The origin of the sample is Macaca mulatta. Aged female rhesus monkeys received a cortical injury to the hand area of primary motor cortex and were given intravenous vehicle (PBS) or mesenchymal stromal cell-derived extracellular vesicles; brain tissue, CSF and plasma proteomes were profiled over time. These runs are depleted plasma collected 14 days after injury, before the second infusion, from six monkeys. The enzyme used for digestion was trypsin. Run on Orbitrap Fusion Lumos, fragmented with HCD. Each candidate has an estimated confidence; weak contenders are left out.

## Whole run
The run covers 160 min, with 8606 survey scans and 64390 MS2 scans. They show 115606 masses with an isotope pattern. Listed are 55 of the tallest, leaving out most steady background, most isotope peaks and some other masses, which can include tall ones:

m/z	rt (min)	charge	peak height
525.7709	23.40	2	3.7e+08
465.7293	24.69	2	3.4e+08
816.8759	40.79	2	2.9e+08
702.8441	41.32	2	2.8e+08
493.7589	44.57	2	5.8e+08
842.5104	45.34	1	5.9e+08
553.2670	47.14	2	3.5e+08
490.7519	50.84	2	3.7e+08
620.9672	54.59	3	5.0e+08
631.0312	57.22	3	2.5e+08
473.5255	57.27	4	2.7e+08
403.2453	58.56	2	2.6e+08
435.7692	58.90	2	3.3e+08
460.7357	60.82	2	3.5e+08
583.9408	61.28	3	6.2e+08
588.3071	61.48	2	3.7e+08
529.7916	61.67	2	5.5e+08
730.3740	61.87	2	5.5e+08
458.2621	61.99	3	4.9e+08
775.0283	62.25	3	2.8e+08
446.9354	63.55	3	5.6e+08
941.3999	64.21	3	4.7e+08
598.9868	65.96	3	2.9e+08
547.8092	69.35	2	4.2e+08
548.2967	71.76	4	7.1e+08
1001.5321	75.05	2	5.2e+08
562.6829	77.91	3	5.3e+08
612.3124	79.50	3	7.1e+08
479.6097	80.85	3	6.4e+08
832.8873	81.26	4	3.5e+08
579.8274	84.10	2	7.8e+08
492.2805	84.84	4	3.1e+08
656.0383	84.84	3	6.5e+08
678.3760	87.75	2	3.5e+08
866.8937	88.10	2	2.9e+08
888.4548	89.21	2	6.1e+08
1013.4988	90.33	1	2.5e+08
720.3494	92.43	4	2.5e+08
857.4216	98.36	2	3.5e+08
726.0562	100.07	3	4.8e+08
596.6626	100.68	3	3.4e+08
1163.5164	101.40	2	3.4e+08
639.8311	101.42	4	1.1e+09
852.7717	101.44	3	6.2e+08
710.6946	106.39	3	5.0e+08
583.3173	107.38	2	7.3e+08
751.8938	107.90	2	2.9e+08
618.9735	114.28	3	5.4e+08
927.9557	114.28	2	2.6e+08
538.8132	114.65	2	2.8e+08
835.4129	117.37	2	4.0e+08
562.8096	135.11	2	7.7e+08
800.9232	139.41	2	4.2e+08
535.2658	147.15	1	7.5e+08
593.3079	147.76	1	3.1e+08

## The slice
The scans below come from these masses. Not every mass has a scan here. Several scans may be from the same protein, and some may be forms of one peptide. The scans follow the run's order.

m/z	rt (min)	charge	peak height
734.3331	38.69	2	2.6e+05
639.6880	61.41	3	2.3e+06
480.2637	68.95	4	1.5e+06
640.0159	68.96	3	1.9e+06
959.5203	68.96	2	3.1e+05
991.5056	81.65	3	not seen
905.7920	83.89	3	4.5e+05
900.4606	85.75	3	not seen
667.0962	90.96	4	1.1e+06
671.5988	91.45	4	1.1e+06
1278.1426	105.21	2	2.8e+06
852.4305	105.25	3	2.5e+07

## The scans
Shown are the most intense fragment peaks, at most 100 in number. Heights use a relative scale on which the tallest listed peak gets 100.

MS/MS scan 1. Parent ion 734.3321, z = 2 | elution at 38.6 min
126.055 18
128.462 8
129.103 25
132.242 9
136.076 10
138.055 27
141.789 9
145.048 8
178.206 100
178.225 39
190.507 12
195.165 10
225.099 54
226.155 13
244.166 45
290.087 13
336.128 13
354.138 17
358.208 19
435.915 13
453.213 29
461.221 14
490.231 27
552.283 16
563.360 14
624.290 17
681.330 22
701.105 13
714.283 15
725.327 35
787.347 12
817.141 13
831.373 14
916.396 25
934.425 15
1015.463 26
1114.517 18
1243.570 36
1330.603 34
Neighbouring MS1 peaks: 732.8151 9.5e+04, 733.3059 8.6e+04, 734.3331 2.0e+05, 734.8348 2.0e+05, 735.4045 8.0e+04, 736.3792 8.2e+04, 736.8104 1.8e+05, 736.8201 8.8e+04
Call: HSEVVEYYCNPK
ID confidence: 99%
Fragment annotation: 129.103 -> y1-H2O+ | 136.076 -> imm Y | 225.099 -> b2+ | 226.155 -> y2-H2O+ | 244.166 -> y2+ | 336.128 -> b3-H2O+ | 354.138 -> b3+ | 358.208 -> y3+ | 453.213 -> b4+ | 461.221 -> y4+ | 552.283 -> b5+ | 624.290 -> y5+ | 681.330 -> b6+ | 725.327 -> parent-H2O++ | 787.347 -> y6+ | 916.396 -> y7+ | 1015.463 -> y8+ | 1114.517 -> y9+ | 1243.570 -> y10+ | 1330.603 -> y11+

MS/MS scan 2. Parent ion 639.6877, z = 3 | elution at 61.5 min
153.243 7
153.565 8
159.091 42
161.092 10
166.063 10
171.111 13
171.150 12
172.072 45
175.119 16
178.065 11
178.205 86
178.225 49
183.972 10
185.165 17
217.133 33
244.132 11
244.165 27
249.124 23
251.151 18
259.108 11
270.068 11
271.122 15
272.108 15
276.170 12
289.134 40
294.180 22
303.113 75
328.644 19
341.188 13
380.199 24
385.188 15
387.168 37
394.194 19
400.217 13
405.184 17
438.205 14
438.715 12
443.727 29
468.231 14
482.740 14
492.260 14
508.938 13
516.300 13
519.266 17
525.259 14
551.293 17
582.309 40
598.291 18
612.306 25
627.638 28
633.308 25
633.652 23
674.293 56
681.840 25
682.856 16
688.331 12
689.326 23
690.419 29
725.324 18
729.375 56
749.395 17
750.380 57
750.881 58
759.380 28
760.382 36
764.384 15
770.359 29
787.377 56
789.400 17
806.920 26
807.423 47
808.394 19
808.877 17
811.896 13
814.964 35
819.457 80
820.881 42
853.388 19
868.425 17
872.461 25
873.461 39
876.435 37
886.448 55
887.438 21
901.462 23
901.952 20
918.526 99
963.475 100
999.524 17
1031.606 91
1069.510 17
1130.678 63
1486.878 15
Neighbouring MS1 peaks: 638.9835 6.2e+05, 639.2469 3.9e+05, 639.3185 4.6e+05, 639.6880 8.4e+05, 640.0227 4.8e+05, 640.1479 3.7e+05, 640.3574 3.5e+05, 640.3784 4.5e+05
Call: C[+57.0215]KSPNSIVIVENLTSKK
ID confidence: 90%
Fragment annotation: 271.122 -> b2-H2O+ | 272.108 -> b2-NH3+ | 289.134 -> b2+ | 328.644 -> b6-H2O++ | 385.188 -> b7-H2O++ | 394.194 -> b7++ | 443.727 -> b8++ | 674.293 -> b6+ | 690.419 -> y6+ | 759.380 -> a7+ | 770.359 -> b7-NH3+ | 787.377 -> b7+ | 814.964 -> y15++ | 819.457 -> y7+ | 868.425 -> b8-H2O+ | 886.448 -> b8+ | 918.526 -> y8+ | 999.524 -> b9+ | 1031.606 -> y9+ | 1130.678 -> y10+

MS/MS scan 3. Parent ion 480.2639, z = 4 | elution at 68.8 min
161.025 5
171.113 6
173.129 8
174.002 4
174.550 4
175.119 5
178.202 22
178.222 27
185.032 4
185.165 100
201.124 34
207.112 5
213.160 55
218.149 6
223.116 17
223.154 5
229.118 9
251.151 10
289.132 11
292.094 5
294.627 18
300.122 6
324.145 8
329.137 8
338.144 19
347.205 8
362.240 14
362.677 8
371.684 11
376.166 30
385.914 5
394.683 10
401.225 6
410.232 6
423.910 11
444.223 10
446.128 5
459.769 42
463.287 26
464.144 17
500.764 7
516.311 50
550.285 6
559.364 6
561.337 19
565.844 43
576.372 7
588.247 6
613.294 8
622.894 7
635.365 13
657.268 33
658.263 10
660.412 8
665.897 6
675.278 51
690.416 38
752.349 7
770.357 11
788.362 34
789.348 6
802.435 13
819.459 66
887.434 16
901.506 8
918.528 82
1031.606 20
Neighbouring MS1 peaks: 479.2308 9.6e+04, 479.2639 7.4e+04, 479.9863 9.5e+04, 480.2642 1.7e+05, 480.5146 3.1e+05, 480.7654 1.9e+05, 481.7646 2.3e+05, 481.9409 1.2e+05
Relative to scan 2, the neutral mass is about 0.99 Da heavier. Shared peaks include that scan's b2+, y6+, y7+, y8+ and y9+. Moved by the same mass, divided by the ion's charge: that scan's b6+ to 675.278, b7+ to 788.362, b7++ to 394.683, b8+ to 887.434, b8++ to 444.223.
Call: C[+57.0215]KSPN[+0.9840]SIVIVENLTSKK
ID confidence: 95%
Fragment annotation: 173.129 -> internal SI-CO | 185.165 -> internal IV-CO | 201.124 -> internal SI | 213.160 -> internal IV | 229.118 -> internal VE | 289.132 -> b2+ | 294.627 -> b5++ | 300.122 -> internal SPN[+0.9840] | 329.137 -> b6-H2O++ | 338.144 -> b6++ | 362.240 -> y3+ | 376.166 -> b3+ | 394.683 -> b7++ | 401.225 -> y7-H2O++ | 410.232 -> y7++ | 444.223 -> b8++ | 459.769 -> y8++ | 463.287 -> y4+ | 500.764 -> b9++ | 516.311 -> y9++ | 565.844 -> y10++ | 576.372 -> y5+ | 588.247 -> b5+ | 657.268 -> b6-H2O+ | 658.263 -> b6-NH3+ | 665.897 -> y12++ | 675.278 -> b6+ | 690.416 -> y6+ | 770.357 -> b7-H2O+ | 788.362 -> b7+ | 802.435 -> y7-NH3+ | 819.459 -> y7+ | 887.434 -> b8+ | 901.506 -> y8-NH3+ | 918.528 -> y8+ | 1031.606 -> y9+

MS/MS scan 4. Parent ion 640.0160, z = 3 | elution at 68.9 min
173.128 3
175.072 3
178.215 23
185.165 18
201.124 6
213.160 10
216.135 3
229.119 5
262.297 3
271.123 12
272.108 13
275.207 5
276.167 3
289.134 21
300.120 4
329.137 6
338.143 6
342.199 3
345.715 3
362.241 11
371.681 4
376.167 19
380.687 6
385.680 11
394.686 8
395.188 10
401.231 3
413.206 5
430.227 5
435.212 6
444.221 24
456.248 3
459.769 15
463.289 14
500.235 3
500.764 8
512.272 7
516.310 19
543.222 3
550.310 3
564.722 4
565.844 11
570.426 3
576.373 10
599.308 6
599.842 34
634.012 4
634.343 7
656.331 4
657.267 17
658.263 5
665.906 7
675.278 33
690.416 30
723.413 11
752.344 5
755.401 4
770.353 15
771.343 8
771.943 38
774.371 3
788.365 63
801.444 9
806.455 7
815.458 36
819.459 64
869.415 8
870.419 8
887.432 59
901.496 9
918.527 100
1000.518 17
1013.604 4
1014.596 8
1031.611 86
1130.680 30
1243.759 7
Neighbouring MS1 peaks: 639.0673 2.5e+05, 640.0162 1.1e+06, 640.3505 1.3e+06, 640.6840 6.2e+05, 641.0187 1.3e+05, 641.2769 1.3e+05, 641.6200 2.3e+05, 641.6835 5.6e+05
The same neutral mass as scan 3, at another charge and at about the same time. Shared peaks include scan 3's y6+, y7+, y8+, y8++, y9+, y9++, y10++ and y12++.
Call: C[+57.0215]KSPN[+0.9840]SIVIVENLTSKK
ID confidence: 95%
Fragment annotation: 173.128 -> internal SI-CO | 185.165 -> internal IV-CO | 201.124 -> internal SI | 213.160 -> internal IV | 216.135 -> internal KS | 229.119 -> internal VE | 271.123 -> b2-H2O+ | 272.108 -> b2-NH3+ | 275.207 -> y2+ | 289.134 -> b2+ | 300.120 -> internal SPN[+0.9840] | 329.137 -> b6-H2O++ | 338.143 -> b6++ | 345.715 -> y6++ | 362.241 -> y3+ | 376.167 -> b3+ | 385.680 -> b7-H2O++ | 394.686 -> b7++ | 401.231 -> y7-H2O++ | 413.206 -> internal PN[+0.9840]SI | 435.212 -> b8-H2O++ | 444.221 -> b8++ | 456.248 -> internal IVEN | 459.769 -> y8++ | 463.289 -> y4+ | 500.764 -> b9++ | 512.272 -> internal PN[+0.9840]SIV | 516.310 -> y9++ | 565.844 -> y10++ | 576.373 -> y5+ | 634.012 -> parent-H2O+++ | 634.343 -> parent-NH3+++ | 657.267 -> b6-H2O+ | 665.906 -> y12++ | 675.278 -> b6+ | 690.416 -> y6+ | 723.413 -> y13++ | 770.353 -> b7-H2O+ | 771.343 -> b7-NH3+ | 771.943 -> y14++ | 788.365 -> b7+ | 801.444 -> y7-H2O+ | 806.455 -> y15-H2O++ | 815.458 -> y15++ | 819.459 -> y7+ | 869.415 -> b8-H2O+ | 870.419 -> b8-H2O+ isotope | 887.432 -> b8+ | 901.496 -> y8-NH3+ | 918.527 -> y8+ | 1000.518 -> b9+ | 1013.604 -> y9-H2O+ | 1031.611 -> y9+ | 1130.680 -> y10+ | 1243.759 -> y11+

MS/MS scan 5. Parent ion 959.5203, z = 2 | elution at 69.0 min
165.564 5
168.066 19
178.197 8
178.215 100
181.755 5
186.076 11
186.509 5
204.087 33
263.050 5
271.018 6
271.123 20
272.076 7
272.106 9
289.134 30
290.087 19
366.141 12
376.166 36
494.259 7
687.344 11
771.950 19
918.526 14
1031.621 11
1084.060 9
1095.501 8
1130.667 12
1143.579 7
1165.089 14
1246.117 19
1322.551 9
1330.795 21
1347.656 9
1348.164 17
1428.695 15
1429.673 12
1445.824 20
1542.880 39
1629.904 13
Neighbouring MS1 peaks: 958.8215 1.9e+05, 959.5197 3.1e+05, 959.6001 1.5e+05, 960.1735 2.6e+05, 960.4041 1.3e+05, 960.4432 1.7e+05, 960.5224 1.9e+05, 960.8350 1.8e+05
The same neutral mass as scan 4, in a different charge state and at about the same time. Recurring here: scan 4's b2+, b3+, y8+, y9+ and y14++.
Call: C[+57.0215]KSPN[+0.9840]SIVIVENLTSKK
ID confidence: 90%
Fragment annotation: 271.123 -> b2-H2O+ | 272.106 -> b2-NH3+ | 289.134 -> b2+ | 376.166 -> b3+ | 771.950 -> y14++ | 918.526 -> y8+ | 1031.621 -> y9+ | 1330.795 -> y12+ | 1445.824 -> y13+ | 1542.880 -> y14+ | 1629.904 -> y15+

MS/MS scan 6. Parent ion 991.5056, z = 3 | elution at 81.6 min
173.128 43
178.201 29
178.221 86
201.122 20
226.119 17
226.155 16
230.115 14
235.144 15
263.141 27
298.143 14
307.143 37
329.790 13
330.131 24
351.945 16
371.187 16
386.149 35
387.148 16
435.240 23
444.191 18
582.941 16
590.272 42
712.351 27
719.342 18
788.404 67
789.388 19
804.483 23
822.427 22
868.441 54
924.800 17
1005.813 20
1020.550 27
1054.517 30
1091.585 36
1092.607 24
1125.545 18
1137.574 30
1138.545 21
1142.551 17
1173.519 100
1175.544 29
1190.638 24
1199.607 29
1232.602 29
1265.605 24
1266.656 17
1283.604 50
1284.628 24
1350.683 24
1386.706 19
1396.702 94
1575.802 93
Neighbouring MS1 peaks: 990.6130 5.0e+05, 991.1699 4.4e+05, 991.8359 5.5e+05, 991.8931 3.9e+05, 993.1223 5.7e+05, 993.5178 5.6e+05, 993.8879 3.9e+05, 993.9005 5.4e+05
Call: SITC[+57.0215]IHGVWTQLPQC[+57.0215]VATDQLKKC[+57.0215]K selected as M+1
ID confidence: 99%
Fragment annotation: 173.128 -> a2+ | 201.122 -> b2+ | 226.119 -> internal PQ | 230.115 -> internal TQ | 307.143 -> y2+ | 386.149 -> internal PQC[+57.0215] | 435.240 -> y3+ | 444.191 -> b4-H2O+ | 712.351 -> b6+ | 788.404 -> y13++ | 804.483 -> y6+ | 868.441 -> b8+ | 1020.550 -> y8+ | 1054.517 -> b9+ | 1091.585 -> y9+ | 1190.638 -> y10+ | 1265.605 -> b11-H2O+ | 1283.604 -> b11+ | 1350.683 -> y11+ | 1396.702 -> b12+ | 1575.802 -> y13+

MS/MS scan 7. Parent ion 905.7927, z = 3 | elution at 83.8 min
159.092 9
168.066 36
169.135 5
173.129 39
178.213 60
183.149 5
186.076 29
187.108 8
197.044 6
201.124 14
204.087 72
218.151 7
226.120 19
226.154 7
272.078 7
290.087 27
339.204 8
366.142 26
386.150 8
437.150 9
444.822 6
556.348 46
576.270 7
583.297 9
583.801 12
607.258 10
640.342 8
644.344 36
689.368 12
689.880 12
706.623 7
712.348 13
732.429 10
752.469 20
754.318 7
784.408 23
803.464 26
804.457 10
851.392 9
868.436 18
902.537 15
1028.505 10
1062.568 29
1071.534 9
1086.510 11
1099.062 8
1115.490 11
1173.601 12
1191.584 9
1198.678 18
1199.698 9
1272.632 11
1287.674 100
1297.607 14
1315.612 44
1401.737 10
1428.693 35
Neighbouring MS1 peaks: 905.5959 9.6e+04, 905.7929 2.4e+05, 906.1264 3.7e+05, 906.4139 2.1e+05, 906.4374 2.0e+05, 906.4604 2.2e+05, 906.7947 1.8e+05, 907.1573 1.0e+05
Call: SITC[+57.0215]IHGVW[+31.9898]TQLPQC[+57.0215]VATDQLKK
ID confidence: 40%
Fragment annotation: 159.092 -> imm W | 173.129 -> a2+ | 201.124 -> b2+ | 226.120 -> internal PQ | 339.204 -> internal QLP | 386.150 -> internal PQC[+57.0215] | 644.344 -> y11++ | 712.348 -> b6+ | 732.429 -> y6+ | 803.464 -> y7+ | 868.436 -> b8+ | 902.537 -> y8+ | 1062.568 -> y9+ | 1086.510 -> b9+ | 1173.601 -> y10-NH3+ | 1287.674 -> y11+ | 1297.607 -> b11-H2O+ | 1315.612 -> b11+ | 1428.693 -> b12+

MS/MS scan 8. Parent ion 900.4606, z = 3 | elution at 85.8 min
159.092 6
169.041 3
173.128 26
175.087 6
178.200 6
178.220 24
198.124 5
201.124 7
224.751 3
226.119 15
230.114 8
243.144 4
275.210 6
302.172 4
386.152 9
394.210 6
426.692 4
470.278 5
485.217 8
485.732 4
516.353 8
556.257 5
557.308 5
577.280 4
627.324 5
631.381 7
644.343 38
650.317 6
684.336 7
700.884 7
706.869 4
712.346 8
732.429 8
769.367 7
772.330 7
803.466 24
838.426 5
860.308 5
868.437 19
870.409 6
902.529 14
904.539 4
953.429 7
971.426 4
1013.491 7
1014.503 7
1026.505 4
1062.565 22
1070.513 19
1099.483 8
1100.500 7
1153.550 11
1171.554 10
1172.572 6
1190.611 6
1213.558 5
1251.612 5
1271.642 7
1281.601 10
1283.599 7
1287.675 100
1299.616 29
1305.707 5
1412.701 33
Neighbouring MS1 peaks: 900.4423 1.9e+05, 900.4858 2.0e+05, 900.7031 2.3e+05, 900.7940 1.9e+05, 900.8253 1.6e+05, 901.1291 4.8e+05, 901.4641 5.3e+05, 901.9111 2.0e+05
Call: SITC[+57.0215]IHGVW[+15.9949]TQLPQC[+57.0215]VATDQLKK
ID confidence: 90%
Fragment annotation: 159.092 -> imm W | 173.128 -> a2+ | 198.124 -> internal PQ-CO | 201.124 -> b2+ | 226.119 -> internal PQ | 230.114 -> internal TQ | 275.210 -> y2+ | 302.172 -> b3+ | 386.152 -> internal PQC[+57.0215] | 485.217 -> internal PQC[+57.0215]V | 516.353 -> y4+ | 556.257 -> internal PQC[+57.0215]VA | 577.280 -> b10-H2O++ | 631.381 -> y5+ | 644.343 -> y11++ | 650.317 -> b11++ | 700.884 -> y12++ | 712.346 -> b6+ | 732.429 -> y6+ | 769.367 -> b7+ | 803.466 -> y7+ | 868.437 -> b8+ | 902.529 -> y8+ | 1062.565 -> y9+ | 1070.513 -> b9+ | 1153.550 -> b10-H2O+ | 1171.554 -> b10+ | 1190.611 -> y10+ | 1281.601 -> b11-H2O+ | 1287.675 -> y11+ | 1299.616 -> b11+ | 1412.701 -> b12+

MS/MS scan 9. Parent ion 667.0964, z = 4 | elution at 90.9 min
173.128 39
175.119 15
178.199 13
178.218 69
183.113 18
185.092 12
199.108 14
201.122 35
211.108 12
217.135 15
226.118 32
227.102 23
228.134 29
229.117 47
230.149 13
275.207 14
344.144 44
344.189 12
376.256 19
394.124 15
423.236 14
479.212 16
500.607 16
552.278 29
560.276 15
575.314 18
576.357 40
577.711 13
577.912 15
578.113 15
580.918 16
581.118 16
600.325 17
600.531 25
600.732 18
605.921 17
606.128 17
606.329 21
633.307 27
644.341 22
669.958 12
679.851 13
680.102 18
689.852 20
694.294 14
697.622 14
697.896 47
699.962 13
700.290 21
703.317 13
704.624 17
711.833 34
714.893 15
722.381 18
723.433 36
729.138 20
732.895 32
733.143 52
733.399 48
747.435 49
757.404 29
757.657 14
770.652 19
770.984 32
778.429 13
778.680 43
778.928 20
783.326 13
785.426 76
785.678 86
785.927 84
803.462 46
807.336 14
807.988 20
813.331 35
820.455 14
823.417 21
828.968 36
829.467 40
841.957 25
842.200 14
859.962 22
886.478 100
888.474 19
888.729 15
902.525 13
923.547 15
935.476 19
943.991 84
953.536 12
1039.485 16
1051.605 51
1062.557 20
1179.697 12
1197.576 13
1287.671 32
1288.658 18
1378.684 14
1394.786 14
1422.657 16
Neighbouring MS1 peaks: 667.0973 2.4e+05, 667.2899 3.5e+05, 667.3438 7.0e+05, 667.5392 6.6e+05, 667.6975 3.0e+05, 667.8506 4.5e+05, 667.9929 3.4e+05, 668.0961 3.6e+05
Call: SITC[+57.0215]IHGVWT[-18.0106]QLPQC[+57.0215]VATDQLKK
ID confidence: 20%
Runners-up: SIT[-18.0106]C[+57.0215]IHGVWTQLPQC[+57.0215]VATDQLKK 15%
Fragment annotation under the best match: 173.128 -> a2+ | 183.113 -> b2-H2O+ | 201.122 -> b2+ | 275.207 -> y2+ | 560.276 -> b10-H2O++ | 633.307 -> b11++ | 644.341 -> y11++ | 689.852 -> b12++ | 803.462 -> y7+ | 902.525 -> y8+ | 1062.557 -> y9+ | 1287.671 -> y11+ | 1378.684 -> b12+

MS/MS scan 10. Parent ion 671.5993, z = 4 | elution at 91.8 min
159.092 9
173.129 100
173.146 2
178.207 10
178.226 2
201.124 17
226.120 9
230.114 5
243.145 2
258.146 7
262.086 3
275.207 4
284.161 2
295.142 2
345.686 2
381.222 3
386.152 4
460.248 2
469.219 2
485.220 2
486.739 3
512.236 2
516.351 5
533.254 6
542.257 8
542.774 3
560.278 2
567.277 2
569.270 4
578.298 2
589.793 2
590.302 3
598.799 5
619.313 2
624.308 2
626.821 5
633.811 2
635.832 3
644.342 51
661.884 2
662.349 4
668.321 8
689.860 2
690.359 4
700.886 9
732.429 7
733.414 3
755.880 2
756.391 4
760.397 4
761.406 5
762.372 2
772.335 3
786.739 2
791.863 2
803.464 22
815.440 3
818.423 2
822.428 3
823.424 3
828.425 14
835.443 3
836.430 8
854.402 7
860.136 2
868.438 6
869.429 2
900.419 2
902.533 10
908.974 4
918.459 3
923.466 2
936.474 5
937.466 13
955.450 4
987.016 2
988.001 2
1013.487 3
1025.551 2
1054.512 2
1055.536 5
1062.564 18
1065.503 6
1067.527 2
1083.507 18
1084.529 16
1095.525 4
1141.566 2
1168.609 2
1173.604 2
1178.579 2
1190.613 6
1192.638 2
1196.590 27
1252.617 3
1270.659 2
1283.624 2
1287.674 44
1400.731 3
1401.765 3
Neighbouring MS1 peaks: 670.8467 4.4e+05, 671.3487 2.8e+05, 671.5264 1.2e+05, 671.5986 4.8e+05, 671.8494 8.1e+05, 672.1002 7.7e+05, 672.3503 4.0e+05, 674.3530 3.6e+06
Against scan 8, this peptide measures about 15.99 Da lighter. Shared peaks include scan 8's y6+, y7+, y8+, y9+, y10+, y11+, y11++ and y12++. Shifted by that mass: that scan's b9+ to 1054.512, b11+ to 1283.624.
Call: SITC[+57.0215]IHGVWTQLPQC[+57.0215]VATDQLKK
ID confidence: 99%
Fragment annotation: 159.092 -> imm W | 173.129 -> a2+ | 201.124 -> b2+ | 226.120 -> internal PQ | 230.114 -> internal TQ | 262.086 -> internal TC[+57.0215] | 275.207 -> y2+ | 284.161 -> b3-H2O+ | 386.152 -> internal PQC[+57.0215] | 485.220 -> internal PQC[+57.0215]V | 516.351 -> y4+ | 633.811 -> b11-NH3++ | 635.832 -> y11-NH3++ | 644.342 -> y11++ | 689.860 -> b12-H2O++ | 690.359 -> b12-H2O++ isotope | 700.886 -> y12++ | 732.429 -> y6+ | 756.391 -> y13-NH3++ | 803.464 -> y7+ | 815.440 -> y14++ | 828.425 -> y21+++ | 868.438 -> b8+ | 902.533 -> y8+ | 1054.512 -> b9+ | 1062.564 -> y9+ | 1084.529 -> b19++ | 1173.604 -> y10-NH3+ | 1190.613 -> y10+ | 1196.590 -> b21-NH3++ | 1270.659 -> y11-NH3+ | 1283.624 -> b11+ | 1287.674 -> y11+

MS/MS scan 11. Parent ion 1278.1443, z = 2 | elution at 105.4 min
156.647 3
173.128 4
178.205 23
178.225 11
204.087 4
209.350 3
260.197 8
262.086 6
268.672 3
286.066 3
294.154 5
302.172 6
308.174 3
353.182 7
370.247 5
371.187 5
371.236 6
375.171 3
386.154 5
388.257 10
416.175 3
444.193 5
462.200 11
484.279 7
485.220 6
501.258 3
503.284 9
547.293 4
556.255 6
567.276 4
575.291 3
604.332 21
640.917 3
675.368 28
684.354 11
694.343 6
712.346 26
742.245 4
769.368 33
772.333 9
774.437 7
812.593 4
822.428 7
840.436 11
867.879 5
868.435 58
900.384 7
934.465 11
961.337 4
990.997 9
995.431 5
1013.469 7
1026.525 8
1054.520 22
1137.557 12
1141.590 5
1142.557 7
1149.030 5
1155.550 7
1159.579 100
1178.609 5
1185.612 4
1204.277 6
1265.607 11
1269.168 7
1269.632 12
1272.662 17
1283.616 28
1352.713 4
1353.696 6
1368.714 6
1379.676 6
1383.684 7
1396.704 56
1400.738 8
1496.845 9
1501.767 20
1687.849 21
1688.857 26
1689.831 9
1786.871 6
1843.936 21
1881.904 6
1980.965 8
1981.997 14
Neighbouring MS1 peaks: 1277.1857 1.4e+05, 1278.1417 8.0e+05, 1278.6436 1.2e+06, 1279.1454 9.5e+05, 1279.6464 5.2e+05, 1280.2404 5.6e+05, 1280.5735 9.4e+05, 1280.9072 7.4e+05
Against scan 10, the neutral mass is about 128.09 Da lighter. Shared peaks include scan 10's b8+, b9+ and b11+. Moved by the same mass: that scan's y4+ to 388.257 (y3+ here), y6+ to 604.332 (y5+ here), y7+ to 675.368 (y6+ here), y8+ to 774.437 (y7+ here), y9+ to 934.465 (y8+ here).
Call: SITC[+57.0215]IHGVWTQLPQC[+57.0215]VATDQLK
ID confidence: 99%
Fragment annotation: 173.128 -> a2+ | 260.197 -> y2+ | 262.086 -> internal TC[+57.0215] | 294.154 -> internal HGV | 302.172 -> b3+ | 308.174 -> internal IHG | 370.247 -> y3-H2O+ | 375.171 -> internal ITC[+57.0215] | 388.257 -> y3+ | 416.175 -> internal ATDQ | 444.193 -> b4-H2O+ | 462.200 -> b4+ | 485.220 -> internal PQC[+57.0215]V | 503.284 -> y4+ | 547.293 -> a5+ | 556.255 -> internal PQC[+57.0215]VA | 575.291 -> b5+ | 604.332 -> y5+ | 675.368 -> y6+ | 684.354 -> a6+ | 694.343 -> b6-H2O+ | 712.346 -> b6+ | 769.368 -> b7+ | 774.437 -> y7+ | 840.436 -> a8+ | 868.435 -> b8+ | 934.465 -> y8+ | 990.997 -> y17++ | 1026.525 -> a9+ | 1054.520 -> b9+ | 1137.557 -> b10-H2O+ | 1142.557 -> y10-NH3+ | 1155.550 -> b10+ | 1159.579 -> y10+ | 1265.607 -> b11-H2O+ | 1269.632 -> parent-NH3++ | 1272.662 -> y11+ | 1283.616 -> b11+ | 1368.714 -> a12+ | 1379.676 -> b12-NH3+ | 1383.684 -> y12-NH3+ | 1396.704 -> b12+ | 1501.767 -> y13+ | 1687.849 -> y14+ | 1688.857 -> y14+ isotope | 1843.936 -> y16+

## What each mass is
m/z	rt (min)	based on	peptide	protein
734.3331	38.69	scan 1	HSEVVEYYCNPK	CFH
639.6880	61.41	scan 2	C[+57.0215]KSPNSIVIVENLTSKK	CFH
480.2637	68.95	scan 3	C[+57.0215]KSPN[+0.9840]SIVIVENLTSKK	CFH
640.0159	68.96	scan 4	C[+57.0215]KSPN[+0.9840]SIVIVENLTSKK	CFH
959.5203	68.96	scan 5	C[+57.0215]KSPN[+0.9840]SIVIVENLTSKK	CFH
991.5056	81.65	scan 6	SITC[+57.0215]IHGVWTQLPQC[+57.0215]VATDQLKKC[+57.0215]K selected as M+1	CFH
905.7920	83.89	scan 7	SITC[+57.0215]IHGVW[+31.9898]TQLPQC[+57.0215]VATDQLKK (only a guess)	CFH, if the peptide is right
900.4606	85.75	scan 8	SITC[+57.0215]IHGVW[+15.9949]TQLPQC[+57.0215]VATDQLKK	CFH
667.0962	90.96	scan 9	SITC[+57.0215]IHGVWT[-18.0106]QLPQC[+57.0215]VATDQLKK (only a guess)	CFH, if the peptide is right
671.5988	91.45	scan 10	SITC[+57.0215]IHGVWTQLPQC[+57.0215]VATDQLKK	CFH
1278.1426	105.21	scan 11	SITC[+57.0215]IHGVWTQLPQC[+57.0215]VATDQLK	CFH
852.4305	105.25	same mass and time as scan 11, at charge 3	SITC[+57.0215]IHGVWTQLPQC[+57.0215]VATDQLK	CFH

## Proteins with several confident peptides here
- Scans 1, 2, 3, 4, 5, 6, 8, 10 and 11: 5 peptides of Complement factor H (CFH, H9H3P6). These scans cover residues 651-662 and 730-769 of its 1235 residues. Scans 7 and 9 may belong here too.